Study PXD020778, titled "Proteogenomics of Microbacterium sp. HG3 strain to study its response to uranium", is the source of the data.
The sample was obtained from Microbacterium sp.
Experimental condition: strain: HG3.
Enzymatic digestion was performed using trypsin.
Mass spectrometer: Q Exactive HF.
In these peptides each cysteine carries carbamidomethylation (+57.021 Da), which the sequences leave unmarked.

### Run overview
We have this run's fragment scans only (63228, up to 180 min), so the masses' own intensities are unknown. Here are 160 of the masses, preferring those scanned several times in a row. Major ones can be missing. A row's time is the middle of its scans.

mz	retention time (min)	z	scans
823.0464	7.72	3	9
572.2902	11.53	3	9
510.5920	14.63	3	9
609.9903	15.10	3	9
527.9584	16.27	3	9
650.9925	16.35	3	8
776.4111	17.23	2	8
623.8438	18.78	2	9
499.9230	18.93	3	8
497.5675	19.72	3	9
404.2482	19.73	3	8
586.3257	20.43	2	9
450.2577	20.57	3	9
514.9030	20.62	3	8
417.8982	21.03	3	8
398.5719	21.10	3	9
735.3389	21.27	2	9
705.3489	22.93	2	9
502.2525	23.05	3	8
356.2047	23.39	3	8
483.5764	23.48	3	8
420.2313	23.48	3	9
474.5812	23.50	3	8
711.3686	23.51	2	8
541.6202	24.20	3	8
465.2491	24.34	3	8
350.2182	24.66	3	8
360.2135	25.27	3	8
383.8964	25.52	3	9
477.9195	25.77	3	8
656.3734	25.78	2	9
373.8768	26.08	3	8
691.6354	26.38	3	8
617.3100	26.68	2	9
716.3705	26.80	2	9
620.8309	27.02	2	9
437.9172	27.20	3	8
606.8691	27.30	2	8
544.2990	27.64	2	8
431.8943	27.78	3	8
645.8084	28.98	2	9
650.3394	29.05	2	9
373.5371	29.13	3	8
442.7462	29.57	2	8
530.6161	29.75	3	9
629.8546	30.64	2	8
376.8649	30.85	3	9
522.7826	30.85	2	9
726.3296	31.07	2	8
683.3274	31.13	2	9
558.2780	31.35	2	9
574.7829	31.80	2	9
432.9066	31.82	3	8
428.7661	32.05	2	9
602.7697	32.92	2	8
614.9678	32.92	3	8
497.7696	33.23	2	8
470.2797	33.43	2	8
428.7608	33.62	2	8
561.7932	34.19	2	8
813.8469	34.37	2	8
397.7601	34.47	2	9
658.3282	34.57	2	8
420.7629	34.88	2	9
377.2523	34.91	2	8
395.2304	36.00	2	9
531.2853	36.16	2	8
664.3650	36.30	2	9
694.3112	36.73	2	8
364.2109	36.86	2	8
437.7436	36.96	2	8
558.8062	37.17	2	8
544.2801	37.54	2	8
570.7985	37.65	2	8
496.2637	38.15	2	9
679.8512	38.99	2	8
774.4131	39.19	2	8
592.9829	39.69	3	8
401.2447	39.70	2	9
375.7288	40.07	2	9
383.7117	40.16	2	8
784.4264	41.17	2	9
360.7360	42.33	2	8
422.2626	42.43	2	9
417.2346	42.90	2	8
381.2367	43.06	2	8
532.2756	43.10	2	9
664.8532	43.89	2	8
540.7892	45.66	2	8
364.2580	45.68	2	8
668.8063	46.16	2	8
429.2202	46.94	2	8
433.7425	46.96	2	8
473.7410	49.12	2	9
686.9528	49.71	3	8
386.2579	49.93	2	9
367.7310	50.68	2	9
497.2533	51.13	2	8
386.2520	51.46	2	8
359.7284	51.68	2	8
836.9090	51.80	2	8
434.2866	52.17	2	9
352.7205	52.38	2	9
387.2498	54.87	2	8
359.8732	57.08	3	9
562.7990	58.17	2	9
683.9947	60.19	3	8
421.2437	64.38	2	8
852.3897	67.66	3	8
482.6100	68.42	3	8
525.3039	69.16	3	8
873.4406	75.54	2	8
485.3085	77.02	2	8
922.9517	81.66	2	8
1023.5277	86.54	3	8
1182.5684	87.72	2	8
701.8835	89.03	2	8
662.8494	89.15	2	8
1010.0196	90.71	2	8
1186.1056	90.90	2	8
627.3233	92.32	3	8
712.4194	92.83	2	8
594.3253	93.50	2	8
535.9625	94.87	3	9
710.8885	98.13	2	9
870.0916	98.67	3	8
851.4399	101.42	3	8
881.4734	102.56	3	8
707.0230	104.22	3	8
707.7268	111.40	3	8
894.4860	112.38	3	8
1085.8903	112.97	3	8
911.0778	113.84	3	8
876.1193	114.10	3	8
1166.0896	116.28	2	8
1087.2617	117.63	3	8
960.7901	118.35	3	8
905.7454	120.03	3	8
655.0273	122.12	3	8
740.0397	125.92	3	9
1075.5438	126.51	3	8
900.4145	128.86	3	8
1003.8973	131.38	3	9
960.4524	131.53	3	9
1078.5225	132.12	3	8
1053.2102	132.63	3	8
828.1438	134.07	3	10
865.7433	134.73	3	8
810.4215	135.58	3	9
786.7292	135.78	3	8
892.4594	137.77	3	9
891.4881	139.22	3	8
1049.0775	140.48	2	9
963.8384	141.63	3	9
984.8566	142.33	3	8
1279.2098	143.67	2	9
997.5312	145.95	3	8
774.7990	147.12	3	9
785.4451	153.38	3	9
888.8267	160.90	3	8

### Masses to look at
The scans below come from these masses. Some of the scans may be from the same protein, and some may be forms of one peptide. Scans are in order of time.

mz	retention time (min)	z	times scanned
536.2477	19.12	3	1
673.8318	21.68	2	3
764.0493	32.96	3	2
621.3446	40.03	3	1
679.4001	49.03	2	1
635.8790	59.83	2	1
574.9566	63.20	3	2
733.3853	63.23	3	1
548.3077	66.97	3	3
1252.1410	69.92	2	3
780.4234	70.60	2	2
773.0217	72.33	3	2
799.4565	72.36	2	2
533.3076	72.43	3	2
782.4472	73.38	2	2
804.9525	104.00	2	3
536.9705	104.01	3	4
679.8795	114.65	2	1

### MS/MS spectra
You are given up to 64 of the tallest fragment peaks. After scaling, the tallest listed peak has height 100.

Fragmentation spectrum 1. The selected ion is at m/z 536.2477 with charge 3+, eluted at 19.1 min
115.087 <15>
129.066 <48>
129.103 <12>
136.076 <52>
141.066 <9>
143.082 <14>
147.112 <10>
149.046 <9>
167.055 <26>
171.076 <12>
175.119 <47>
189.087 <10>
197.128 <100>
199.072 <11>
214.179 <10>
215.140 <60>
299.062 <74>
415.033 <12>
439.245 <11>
Plausible peptides: unknown

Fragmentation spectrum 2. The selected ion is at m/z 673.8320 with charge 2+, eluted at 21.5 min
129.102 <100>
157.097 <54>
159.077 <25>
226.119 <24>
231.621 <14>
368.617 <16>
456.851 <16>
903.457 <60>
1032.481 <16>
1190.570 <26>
Plausible peptides: {"GVSAETQAEEGIR": "high, 90%"}
Peaks accounted for: a2 at 129.102 | y8 at 903.457 | b2 at 157.097 | y11 at 1190.570 | int(SA) at 159.077 | b3-H2O at 226.119 | y9 at 1032.481

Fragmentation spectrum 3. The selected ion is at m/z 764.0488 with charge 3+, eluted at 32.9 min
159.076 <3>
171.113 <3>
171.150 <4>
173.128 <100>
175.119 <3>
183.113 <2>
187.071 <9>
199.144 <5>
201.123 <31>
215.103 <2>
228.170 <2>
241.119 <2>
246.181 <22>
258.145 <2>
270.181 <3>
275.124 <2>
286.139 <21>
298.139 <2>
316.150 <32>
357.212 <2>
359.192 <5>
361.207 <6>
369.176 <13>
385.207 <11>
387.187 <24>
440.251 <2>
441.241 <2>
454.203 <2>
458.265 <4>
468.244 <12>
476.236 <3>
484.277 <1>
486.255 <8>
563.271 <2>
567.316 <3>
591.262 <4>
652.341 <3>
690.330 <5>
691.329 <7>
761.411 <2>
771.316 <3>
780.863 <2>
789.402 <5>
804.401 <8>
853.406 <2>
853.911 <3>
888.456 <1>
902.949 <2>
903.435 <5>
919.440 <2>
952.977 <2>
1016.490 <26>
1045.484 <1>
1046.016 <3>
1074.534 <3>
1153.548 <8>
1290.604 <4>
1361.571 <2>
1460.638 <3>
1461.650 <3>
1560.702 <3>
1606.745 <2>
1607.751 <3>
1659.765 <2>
Plausible peptides: {"TVDAVVVSTQHHPDISQDDVK": "very high, 99%"}
Peaks accounted for: a2 at 173.128 | b3 at 316.150 | b2 at 201.123 | y9 at 1016.490 | b4 at 387.187 | y2 at 246.181 | int(VDA) at 286.139 | b4-H2O at 369.176 | b5-H2O at 468.244 | int(VDAV) at 385.207 | int(DA) at 187.071 | y10 at 1153.548 | b5 at 486.255 | y7 at 804.401 | y6 at 691.329 | y3 at 361.207 | int(VV) at 199.144 | a4 at 359.192 | int(VV-CO) at 171.150 | y11 at 1290.604 | y15++ 13C at 853.911 | b6-H2O at 567.316 | int(AV) at 171.113 | y4 at 476.236 | int(AVV) at 270.181 | y14 13C at 1607.751 | int(DA-CO) at 159.076 | y8 at 919.440 | b3-H2O at 298.139 | int(VD) at 215.103 | y14 at 1606.745 | y16++ at 902.949 | int(STQH) at 454.203 | y15++ at 853.406 | y2-H2O at 228.170 | b2-H2O at 183.113 | int(HH) at 275.124

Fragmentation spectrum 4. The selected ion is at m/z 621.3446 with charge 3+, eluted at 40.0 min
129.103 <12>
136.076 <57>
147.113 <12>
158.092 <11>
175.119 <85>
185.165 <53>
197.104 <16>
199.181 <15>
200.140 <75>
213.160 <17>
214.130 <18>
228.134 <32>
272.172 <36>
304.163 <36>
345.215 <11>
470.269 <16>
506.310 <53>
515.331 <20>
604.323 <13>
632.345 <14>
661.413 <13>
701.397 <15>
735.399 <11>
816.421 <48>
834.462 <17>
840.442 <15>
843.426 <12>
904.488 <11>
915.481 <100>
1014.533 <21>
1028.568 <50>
Plausible peptides: {"RLAEHGAVIVDADQIVR": "very high, 99%"}
From: Dephospho-CoA kinase (coaE, A0AAJ5VDK9, Microbacterium maritypicum)
Peaks accounted for: y8 at 915.481 | y1 at 175.119 | int(VI-CO) at 185.165 | y9 at 1028.568 | y7 at 816.421 | int(GAV) at 228.134 | y4 at 515.331 | b8 at 834.462 | int(VI) at 213.160 | b4 at 470.269 | y6 at 701.397 | b7 at 735.399 | y1-NH3 at 158.092

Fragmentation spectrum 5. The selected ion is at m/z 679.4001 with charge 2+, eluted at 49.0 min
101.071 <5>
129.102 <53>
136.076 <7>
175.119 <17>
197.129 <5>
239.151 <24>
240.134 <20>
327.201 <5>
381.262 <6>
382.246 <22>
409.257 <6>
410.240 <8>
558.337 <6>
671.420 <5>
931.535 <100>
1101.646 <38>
Plausible peptides: {"QKGLPYLLQAAR": "high, 90%"}
From: D-inositol 3-phosphate glycosyltransferase (glgA, A0AAD3X532, Microbacterium maritypicum)
Peaks accounted for: y8 at 931.535 | y10 at 1101.646 | b2-H2O at 239.151 | b2-NH3 at 240.134 | y1 at 175.119 | b4-NH3 at 410.240 | immonium Y at 136.076 | b4-H2O at 409.257 | y5 at 558.337 | y6 at 671.420 | a1 at 101.071

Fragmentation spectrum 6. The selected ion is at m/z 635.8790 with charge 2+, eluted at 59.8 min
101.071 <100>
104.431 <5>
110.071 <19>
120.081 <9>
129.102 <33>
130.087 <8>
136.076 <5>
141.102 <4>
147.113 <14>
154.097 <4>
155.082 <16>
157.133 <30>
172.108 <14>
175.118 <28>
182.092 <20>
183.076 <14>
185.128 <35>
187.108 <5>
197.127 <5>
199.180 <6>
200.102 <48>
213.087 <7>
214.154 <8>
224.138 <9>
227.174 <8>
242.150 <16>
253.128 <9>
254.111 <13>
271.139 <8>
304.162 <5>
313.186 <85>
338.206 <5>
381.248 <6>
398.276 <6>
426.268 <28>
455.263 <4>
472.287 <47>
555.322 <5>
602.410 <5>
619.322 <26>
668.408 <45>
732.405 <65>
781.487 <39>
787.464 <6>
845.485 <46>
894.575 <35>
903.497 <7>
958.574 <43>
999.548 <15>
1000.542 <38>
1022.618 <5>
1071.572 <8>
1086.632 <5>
Plausible peptides: {"IAQLIIM[Oxidation]PVTR": "very high, 99%"}
From: dUTP diphosphatase (dut, A0ACD4BAU4, Microbacterium maritypicum)
Peaks accounted for: immonium Q at 101.071 | b3 at 313.186 | y6 at 732.405 | int(AQ) at 200.102 | y4 at 472.287 | y7 at 845.485 | y6-CH4SO at 668.408 | y8 at 958.574 | y7-CH4SO at 781.487 | b2 at 185.128 | y8-CH4SO at 894.575 | a2 at 157.133 | b4 at 426.268 | y1 at 175.118 | y5 at 619.322 | int(QL) at 242.150 | int(AQ-CO) at 172.108 | int(QL-CO) at 214.154 | int(LI) at 227.174 | a4 at 398.276 | int(LI-CO) at 199.180 | y9 at 1086.632 | y5-CH4SO at 555.322 | int(PV) at 197.127 | y4-NH3 at 455.263

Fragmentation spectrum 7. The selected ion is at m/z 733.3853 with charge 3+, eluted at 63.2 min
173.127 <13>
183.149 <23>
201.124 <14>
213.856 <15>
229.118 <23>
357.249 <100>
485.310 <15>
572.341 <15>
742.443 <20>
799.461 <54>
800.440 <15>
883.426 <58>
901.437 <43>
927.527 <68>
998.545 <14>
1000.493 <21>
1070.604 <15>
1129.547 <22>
Plausible peptides: {"DGLRTDAATVEAAGAGGLSGAPLK": "high, 90%"}
Peaks accounted for: y3 at 357.249 | y11 at 927.527 | b9-H2O at 883.426 | y9 at 799.461 | b9 at 901.437 | int(VE) at 229.118 | b11 at 1129.547 | b10 at 1000.493 | y8 at 742.443 | y5 at 485.310 | y6 at 572.341 | y12 at 998.545 | int(TV) at 201.124 | int(TV-CO) at 173.127

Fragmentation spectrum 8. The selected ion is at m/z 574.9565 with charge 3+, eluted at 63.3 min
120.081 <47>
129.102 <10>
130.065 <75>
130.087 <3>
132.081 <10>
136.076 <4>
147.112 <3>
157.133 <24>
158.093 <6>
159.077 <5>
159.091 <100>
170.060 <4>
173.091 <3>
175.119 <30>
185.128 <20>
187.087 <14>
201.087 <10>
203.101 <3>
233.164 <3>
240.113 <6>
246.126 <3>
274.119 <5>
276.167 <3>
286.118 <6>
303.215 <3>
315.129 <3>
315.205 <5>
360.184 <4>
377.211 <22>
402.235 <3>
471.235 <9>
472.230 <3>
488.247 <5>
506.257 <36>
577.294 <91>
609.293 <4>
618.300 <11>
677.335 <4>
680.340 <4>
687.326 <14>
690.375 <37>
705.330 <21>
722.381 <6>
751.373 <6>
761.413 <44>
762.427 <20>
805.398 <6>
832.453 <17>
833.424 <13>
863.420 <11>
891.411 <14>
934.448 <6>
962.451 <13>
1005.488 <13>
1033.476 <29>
Plausible peptides: {"ARNEFSWAAIAETTR": "very high, 99%"}
From: D-inositol 3-phosphate glycosyltransferase (glgA, A0AAD3X532, Microbacterium maritypicum)
Peaks accounted for: immonium W at 159.091 | y5 at 577.294 | immonium F at 120.081 | y7 at 761.413 | y6 at 690.375 | y4 at 506.257 | y1 at 175.119 | b9 at 1033.476 | int(AI-CO) at 157.133 | y3 at 377.211 | b6 at 705.330 | int(AI) at 185.128 | y8 at 832.453 | b7 at 891.411 | b6-H2O at 687.326 | a9 at 1005.488 | b8 at 962.451 | a7 at 863.420 | b5 at 618.300 | int(AE) at 201.087 | b4 at 471.235 | a8 at 934.448 | y1-NH3 at 158.093 | y4-H2O at 488.247 | int(SW) at 274.119 | y3-NH3 at 360.184 | a6 at 677.335 | int(AE-CO) at 173.091 | int(TT) at 203.101 | y2 at 276.167 | int(SW-CO) at 246.126

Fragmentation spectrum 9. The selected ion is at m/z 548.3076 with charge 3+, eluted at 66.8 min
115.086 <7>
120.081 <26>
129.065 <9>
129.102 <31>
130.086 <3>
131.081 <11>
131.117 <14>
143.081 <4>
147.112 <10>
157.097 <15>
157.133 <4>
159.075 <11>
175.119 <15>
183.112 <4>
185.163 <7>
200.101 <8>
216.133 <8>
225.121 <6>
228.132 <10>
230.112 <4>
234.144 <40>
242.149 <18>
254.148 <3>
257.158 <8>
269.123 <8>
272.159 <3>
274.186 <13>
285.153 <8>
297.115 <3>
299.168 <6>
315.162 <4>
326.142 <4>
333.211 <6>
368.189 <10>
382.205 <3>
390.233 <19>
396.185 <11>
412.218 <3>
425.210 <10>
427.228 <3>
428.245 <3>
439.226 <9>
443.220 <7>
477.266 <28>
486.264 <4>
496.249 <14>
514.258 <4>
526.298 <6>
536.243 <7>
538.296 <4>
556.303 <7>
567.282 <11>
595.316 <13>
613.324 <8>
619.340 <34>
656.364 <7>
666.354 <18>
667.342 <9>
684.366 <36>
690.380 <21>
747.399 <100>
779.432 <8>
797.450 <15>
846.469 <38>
Plausible peptides: {"LQGAGVSAIVGAAASGVSK": "very high, 99%"}
From: ABC transporter substrate-binding protein (PWF71_04510, A0AAJ5VCV5, Microbacterium maritypicum)
Peaks accounted for: y9 at 747.399 | y2 at 234.144 | y10 at 846.469 | b8 at 684.366 | y7 at 619.340 | y1-H2O at 129.102 | y5 at 477.266 | y8 at 690.380 | y4 at 390.233 | b8-H2O at 666.354 | b2 at 242.149 | b9 at 797.450 | int(GV) at 157.097 | b7-H2O at 595.316 | int(SA-CO) at 131.081 | int(SA) at 159.075 | y1 at 147.112 | int(AGV) at 228.132 | int(GA) at 129.065 | b8-NH3 at 667.342 | b7 at 613.324 | b9-H2O at 779.432 | int(GAA) at 200.101 | int(GAGV) at 285.153 | y2-H2O at 216.133 | int(AA-CO) at 115.086 | y3 at 333.211 | b3 at 299.168 | b2-NH3 at 225.121 | b6 at 526.298 | int(AA) at 143.081 | int(AAS) at 230.112 | int(SAI-H2O) at 254.148 | int(SAI) at 272.159 | y1-NH3 at 130.086 | b5 at 427.228

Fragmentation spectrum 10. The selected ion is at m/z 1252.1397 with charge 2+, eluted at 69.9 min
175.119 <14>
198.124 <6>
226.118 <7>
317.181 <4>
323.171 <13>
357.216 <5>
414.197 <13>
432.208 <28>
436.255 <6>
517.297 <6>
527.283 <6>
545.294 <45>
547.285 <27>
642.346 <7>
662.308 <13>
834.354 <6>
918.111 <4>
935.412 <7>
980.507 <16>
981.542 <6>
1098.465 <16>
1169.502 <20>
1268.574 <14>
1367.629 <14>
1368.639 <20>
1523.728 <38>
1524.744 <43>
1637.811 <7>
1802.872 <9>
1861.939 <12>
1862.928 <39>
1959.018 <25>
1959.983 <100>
Plausible peptides: {"TSKDLPPQIGVVVAYTGDDAETAR": "very high, 99%"}
Peaks accounted for: b5 at 545.294 | y15 13C at 1524.744 | y15 at 1523.728 | b4 at 432.208 | y5 at 547.285 | y11 at 1169.502 | y13 13C at 1368.639 | y10 at 1098.465 | y13 at 1367.629 | y1 at 175.119 | y12 at 1268.574 | y6 at 662.308 | int(PPQ) at 323.171 | b4-H2O at 414.197 | y18 at 1861.939 | b6 at 642.346 | int(PQ) at 226.118 | y9 at 935.412 | int(LPPQ) at 436.255 | y8 at 834.354 | a5 at 517.297 | int(PQ-CO) at 198.124 | b5-H2O at 527.283 | int(KDL) at 357.216 | b3 at 317.181

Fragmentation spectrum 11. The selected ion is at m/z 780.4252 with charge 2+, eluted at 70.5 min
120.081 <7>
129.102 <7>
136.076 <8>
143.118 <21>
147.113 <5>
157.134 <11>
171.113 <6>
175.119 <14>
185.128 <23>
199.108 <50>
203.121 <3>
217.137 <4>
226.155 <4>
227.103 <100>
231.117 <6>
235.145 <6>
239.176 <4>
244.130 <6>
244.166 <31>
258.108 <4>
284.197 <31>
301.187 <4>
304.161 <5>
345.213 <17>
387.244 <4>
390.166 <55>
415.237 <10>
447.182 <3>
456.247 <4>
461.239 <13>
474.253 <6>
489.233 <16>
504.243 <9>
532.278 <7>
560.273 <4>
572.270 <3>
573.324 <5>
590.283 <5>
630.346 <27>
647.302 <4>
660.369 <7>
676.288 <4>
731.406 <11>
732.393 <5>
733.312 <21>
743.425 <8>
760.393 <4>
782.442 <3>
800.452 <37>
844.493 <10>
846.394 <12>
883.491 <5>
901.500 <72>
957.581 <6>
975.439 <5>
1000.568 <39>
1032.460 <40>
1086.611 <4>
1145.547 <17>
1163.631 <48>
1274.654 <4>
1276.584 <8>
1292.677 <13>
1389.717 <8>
Plausible peptides: {"GLPEYVTGIGVETPK": "high, 90%"}
Peaks accounted for: y9 at 901.500 | int(PEY) at 390.166 | y11 at 1163.631 | y10 at 1000.568 | y8 at 800.452 | y2 at 244.166 | y6 at 630.346 | a2 at 143.118 | y3 at 345.213 | int(PEYV) at 489.233 | y12 at 1292.677 | y13 at 1389.717 | immonium Y at 136.076 | y7 at 743.425 | a5 at 532.278 | y1-H2O at 129.102 | y4 at 474.253 | b2 at 171.113 | int(PEYVT) at 590.283 | y1 at 147.113 | a7 at 732.393 | y9-H2O at 883.491 | y5 at 573.324 | b5 at 560.273 | y2-H2O at 226.155 | b7 at 760.393 | y4-H2O at 456.247 | y12-H2O at 1274.654 | int(PEYVTG) at 647.302 | y8-H2O at 782.442
Likely interfering peptide: AIVMIGEIGGDAEER, charge 2, m/z 780.39; its peaks: y1 at 175.119 | b2 at 185.128 | b3 at 284.197 | y2 at 304.161 | b4 at 415.237 | y4 at 504.243 | y6 at 676.288 | y7 at 733.312 | y8 at 846.394 | y9 at 975.439 | y10 at 1032.460 | y11 at 1145.547 | y12 at 1276.584

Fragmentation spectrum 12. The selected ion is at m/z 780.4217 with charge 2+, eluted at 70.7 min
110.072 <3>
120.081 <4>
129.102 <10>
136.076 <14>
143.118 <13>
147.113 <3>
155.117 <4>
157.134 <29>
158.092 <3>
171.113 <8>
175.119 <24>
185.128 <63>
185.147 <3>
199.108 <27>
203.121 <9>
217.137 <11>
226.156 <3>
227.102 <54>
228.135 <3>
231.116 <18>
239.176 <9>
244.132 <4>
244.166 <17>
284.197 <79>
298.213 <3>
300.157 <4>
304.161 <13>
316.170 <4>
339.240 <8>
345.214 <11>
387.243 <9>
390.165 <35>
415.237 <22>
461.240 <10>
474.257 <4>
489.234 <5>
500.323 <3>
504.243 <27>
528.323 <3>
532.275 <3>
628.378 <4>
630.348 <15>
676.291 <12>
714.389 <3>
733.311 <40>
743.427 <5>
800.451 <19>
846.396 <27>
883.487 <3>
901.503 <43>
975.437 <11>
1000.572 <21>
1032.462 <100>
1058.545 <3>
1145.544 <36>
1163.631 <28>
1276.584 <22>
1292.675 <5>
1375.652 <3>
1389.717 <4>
The same precursor as scan 11 and at about the same time. The peaks in common include that scan's y6, y7, y8, y9, y10, y11, y12 and y13.
Plausible peptides: {"GLPEYVTGIGVETPK": "very high, 99%"}
Peaks accounted for: y9 at 901.503 | int(PEY) at 390.165 | y11 at 1163.631 | y10 at 1000.572 | y8 at 800.451 | y2 at 244.166 | y6 at 630.348 | immonium Y at 136.076 | a2 at 143.118 | y3 at 345.214 | y1-H2O at 129.102 | b2 at 171.113 | y7 at 743.427 | int(PEYV) at 489.234 | y12 at 1292.675 | y13 at 1389.717 | y4 at 474.257 | y2-H2O at 226.156 | y1 at 147.113 | y9-H2O at 883.487 | int(GIG) at 228.135
Likely interfering peptide: AIVMIGEIGGDAEER, charge 2, m/z 780.39; its peaks: y1 at 175.119 | b2 at 185.128 | b3 at 284.197 | y2 at 304.161 | b4 at 415.237 | y4 at 504.243 | b5 at 528.323 | y6 at 676.291 | b7 at 714.389 | y7 at 733.311 | y8 at 846.396 | y9 at 975.437 | y10 at 1032.462 | y11 at 1145.544 | y12 at 1276.584 | y13 at 1375.652

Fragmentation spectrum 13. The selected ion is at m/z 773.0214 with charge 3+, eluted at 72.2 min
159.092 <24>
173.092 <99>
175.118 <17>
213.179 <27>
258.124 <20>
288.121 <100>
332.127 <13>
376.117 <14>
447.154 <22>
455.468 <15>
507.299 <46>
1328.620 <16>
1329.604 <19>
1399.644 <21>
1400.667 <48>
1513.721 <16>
Plausible peptides: {"TADMEAWLADSDYNQVTMKK": "high, 90%"}
Peaks accounted for: b3 at 288.121 | b2 at 173.092 | y4 at 507.299 | immonium W at 159.092 | int(ADME) at 447.154 | y12 at 1399.644 | int(AW) at 258.124 | y11 at 1328.620 | int(DME) at 376.117 | int(MEA) at 332.127

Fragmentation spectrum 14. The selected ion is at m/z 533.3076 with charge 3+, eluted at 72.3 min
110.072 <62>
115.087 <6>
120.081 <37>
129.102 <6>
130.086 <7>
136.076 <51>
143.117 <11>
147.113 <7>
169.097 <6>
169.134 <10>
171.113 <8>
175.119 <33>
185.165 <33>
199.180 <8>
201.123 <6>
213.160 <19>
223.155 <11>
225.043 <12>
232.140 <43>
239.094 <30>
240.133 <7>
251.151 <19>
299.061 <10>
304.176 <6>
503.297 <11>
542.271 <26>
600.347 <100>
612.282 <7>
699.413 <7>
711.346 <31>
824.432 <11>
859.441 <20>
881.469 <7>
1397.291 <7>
Plausible peptides: {"LVFAGTPAAAVPSLQR": "high, 90%"}
Peaks accounted for: y5 at 600.347 | immonium F at 120.081 | y1 at 175.119 | a2 at 185.165 | b2 at 213.160 | y4 at 503.297 | y6 at 699.413 | int(PAA) at 240.133

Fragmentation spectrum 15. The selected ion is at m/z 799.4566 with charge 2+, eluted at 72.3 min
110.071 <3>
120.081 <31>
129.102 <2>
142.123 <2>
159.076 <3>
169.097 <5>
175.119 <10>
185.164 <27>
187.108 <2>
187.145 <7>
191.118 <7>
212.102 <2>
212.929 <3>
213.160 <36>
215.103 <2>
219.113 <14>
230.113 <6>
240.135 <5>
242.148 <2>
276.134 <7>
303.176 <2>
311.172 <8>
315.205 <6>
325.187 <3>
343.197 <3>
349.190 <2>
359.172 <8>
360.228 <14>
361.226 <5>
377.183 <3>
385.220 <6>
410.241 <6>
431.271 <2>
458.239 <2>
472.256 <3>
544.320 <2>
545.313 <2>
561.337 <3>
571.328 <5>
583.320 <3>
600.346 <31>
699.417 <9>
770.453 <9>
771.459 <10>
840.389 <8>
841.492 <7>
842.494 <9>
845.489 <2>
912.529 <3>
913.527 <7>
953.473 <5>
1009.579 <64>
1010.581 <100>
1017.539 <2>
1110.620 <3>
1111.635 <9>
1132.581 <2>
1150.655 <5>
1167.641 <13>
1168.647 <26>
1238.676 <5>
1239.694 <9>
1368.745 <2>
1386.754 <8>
The same neutral mass as scan 14, at another charge and at about the same time. Recurring here: scan 14's b2, y1, y5 and y6.
Plausible peptides: {"LVFAGTPAAAVPSLQR": "very high, 99%"}
Peaks accounted for: y10 at 1009.579 | b2 at 213.160 | immonium F at 120.081 | y5 at 600.346 | a2 at 185.164 | int(FA) at 219.113 | b3 at 360.228 | y12 at 1167.641 | y1 at 175.119 | y7 at 770.453 | y6 at 699.417 | int(PAAA) at 311.172 | int(FA-CO) at 191.118 | int(FAG) at 276.134 | y8 at 841.492 | int(PAAAV) at 410.241 | int(AGT) at 230.113 | int(PAA) at 240.135 | b6-H2O at 571.328 | y13 at 1238.676 | int(PA) at 169.097 | y11 at 1110.620 | y5-NH3 at 583.320 | int(GT) at 159.076 | int(FAGT) at 377.183 | y9 at 912.529 | int(AGT-H2O) at 212.102 | int(LQ) at 242.148 | y2 at 303.176 | y14-NH3 at 1368.745 | b4 at 431.271

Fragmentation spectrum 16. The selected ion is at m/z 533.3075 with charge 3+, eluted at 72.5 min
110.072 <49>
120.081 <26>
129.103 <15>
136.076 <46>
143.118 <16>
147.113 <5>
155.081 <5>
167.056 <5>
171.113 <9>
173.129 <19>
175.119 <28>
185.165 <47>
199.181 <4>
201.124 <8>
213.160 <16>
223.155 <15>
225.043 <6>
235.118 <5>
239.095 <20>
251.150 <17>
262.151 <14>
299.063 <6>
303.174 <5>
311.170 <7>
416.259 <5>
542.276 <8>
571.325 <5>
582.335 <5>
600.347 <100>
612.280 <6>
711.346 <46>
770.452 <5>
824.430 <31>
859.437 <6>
Same precursor as scan 14 and at about the same time. The peaks in common include scan 14's b2, y1 and y5.
Plausible peptides: {"LVFAGTPAAAVPSLQR": "high, 90%"}
Peaks accounted for: y5 at 600.347 | a2 at 185.165 | y1 at 175.119 | immonium F at 120.081 | b2 at 213.160 | int(PAAA) at 311.170 | y7 at 770.452 | y3 at 416.259 | y5-H2O at 582.335 | y2 at 303.174 | b6-H2O at 571.325

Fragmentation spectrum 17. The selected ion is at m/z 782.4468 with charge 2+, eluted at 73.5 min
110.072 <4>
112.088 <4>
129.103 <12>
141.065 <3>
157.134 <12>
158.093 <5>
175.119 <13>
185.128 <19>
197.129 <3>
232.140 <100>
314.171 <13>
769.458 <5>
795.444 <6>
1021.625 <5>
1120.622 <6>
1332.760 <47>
Plausible peptides: {"AIEIPRDLLPVDGR": "high, 90%"}
Peaks accounted for: y2 at 232.140 | b12 at 1332.760 | b2 at 185.128 | b3 at 314.171 | y1 at 175.119 | a2 at 157.134 | y10-NH3 at 1120.622 | b7 at 795.444 | y7 at 769.458 | y1-NH3 at 158.093 | immonium R-NH3 at 112.088 | int(PV) at 197.129

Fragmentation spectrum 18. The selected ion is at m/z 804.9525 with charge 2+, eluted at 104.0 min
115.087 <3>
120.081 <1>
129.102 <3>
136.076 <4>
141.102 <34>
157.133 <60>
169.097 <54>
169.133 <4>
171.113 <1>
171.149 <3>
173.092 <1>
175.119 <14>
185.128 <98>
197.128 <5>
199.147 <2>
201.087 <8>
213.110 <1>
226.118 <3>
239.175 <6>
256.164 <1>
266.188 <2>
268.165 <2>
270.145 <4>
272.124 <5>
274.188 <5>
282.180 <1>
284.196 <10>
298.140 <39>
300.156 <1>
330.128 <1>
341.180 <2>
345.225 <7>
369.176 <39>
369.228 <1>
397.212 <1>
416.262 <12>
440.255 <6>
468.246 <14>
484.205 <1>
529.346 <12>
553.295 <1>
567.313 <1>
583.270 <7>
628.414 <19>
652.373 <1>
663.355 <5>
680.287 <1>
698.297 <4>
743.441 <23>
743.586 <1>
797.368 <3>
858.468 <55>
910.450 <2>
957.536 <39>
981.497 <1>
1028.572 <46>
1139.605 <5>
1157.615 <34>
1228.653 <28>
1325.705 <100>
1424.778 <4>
Plausible peptides: {"AIVPAEAVDDVIAAVR": "very high, 99%"}
Peaks accounted for: y13 at 1325.705 | b2 at 185.128 | a2 at 157.133 | y8 at 858.468 | int(PA) at 169.097 | y10 at 1028.572 | int(PAEA) at 369.176 | int(PAE) at 298.140 | y9 at 957.536 | int(PA-CO) at 141.102 | y11 at 1157.615 | y12 at 1228.653 | y7 at 743.441 | y6 at 628.414 | y1 at 175.119 | int(PAEAV) at 468.246 | y4 at 416.262 | y5 at 529.346 | b3 at 284.196 | int(AE) at 201.087 | y3 at 345.225 | int(PAEAVD) at 583.270 | y13++ at 663.355 | y2 at 274.188 | int(VP) at 197.128 | y11-H2O at 1139.605 | int(AEA) at 272.124 | int(VP-CO) at 169.133 | y14 at 1424.778 | int(VPA) at 268.165 | b3-H2O at 266.188 | int(EAV) at 300.156 | int(AE-CO) at 173.092 | b10 at 981.497 | int(VDD) at 330.128 | int(AV) at 171.113 | int(IAA) at 256.164 | b7 at 652.373

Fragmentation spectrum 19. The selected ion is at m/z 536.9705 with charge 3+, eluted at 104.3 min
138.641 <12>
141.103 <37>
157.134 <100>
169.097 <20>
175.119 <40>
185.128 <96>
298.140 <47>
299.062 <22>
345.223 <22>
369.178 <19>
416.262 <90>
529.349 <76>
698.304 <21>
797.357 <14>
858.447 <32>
Same neutral mass as scan 18, at another charge and at about the same time. Recurring here: scan 18's b2, y1, y3, y4 and y5.
Plausible peptides: {"AIVPAEAVDDVIAAVR": "high, 90%"}
Peaks accounted for: a2 at 157.134 | b2 at 185.128 | y4 at 416.262 | y5 at 529.349 | int(PAE) at 298.140 | y1 at 175.119 | int(PA-CO) at 141.103 | y3 at 345.223 | int(PA) at 169.097 | int(PAEA) at 369.178

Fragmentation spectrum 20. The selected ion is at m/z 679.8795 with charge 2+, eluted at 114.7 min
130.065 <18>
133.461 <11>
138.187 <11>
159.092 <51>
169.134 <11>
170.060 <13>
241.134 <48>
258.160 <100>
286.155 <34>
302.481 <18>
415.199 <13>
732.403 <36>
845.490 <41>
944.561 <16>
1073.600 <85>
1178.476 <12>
Plausible peptides: {"WVEVLAEFLPR": "high, 90%"}
Peaks accounted for: a2 at 258.160 | y9 at 1073.600 | immonium W at 159.092 | y7 at 845.490 | y6 at 732.403 | b2 at 286.155 | y8 at 944.561 | b3 at 415.199

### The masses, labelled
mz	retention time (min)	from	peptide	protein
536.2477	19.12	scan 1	not assigned	-
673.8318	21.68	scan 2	GVSAETQAEEGIR	-
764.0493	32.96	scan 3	TVDAVVVSTQHHPDISQDDVK	-
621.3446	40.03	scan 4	RLAEHGAVIVDADQIVR	coaE
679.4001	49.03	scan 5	QKGLPYLLQAAR	glgA
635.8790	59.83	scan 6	IAQLIIM[Oxidation]PVTR	dut
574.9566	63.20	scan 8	ARNEFSWAAIAETTR	glgA
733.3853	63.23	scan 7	DGLRTDAATVEAAGAGGLSGAPLK	-
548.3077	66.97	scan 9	LQGAGVSAIVGAAASGVSK	ABC transporter substrate-binding protein (A0AAJ5VCV5)
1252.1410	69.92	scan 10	TSKDLPPQIGVVVAYTGDDAETAR	-
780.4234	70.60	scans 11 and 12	GLPEYVTGIGVETPK	-
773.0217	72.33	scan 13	TADMEAWLADSDYNQVTMKK	-
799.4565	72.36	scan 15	LVFAGTPAAAVPSLQR	-
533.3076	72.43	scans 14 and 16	LVFAGTPAAAVPSLQR	-
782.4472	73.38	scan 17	AIEIPRDLLPVDGR	-
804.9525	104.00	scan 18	AIVPAEAVDDVIAAVR	-
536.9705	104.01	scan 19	AIVPAEAVDDVIAAVR	-
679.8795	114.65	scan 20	WVEVLAEFLPR	-

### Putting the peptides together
- Scans 5 and 8: 2 peptides of D-inositol 3-phosphate glycosyltransferase (glgA, A0AAD3X532, Microbacterium maritypicum). These scans cover residues 210-221 and 372-386 of its 394 residues.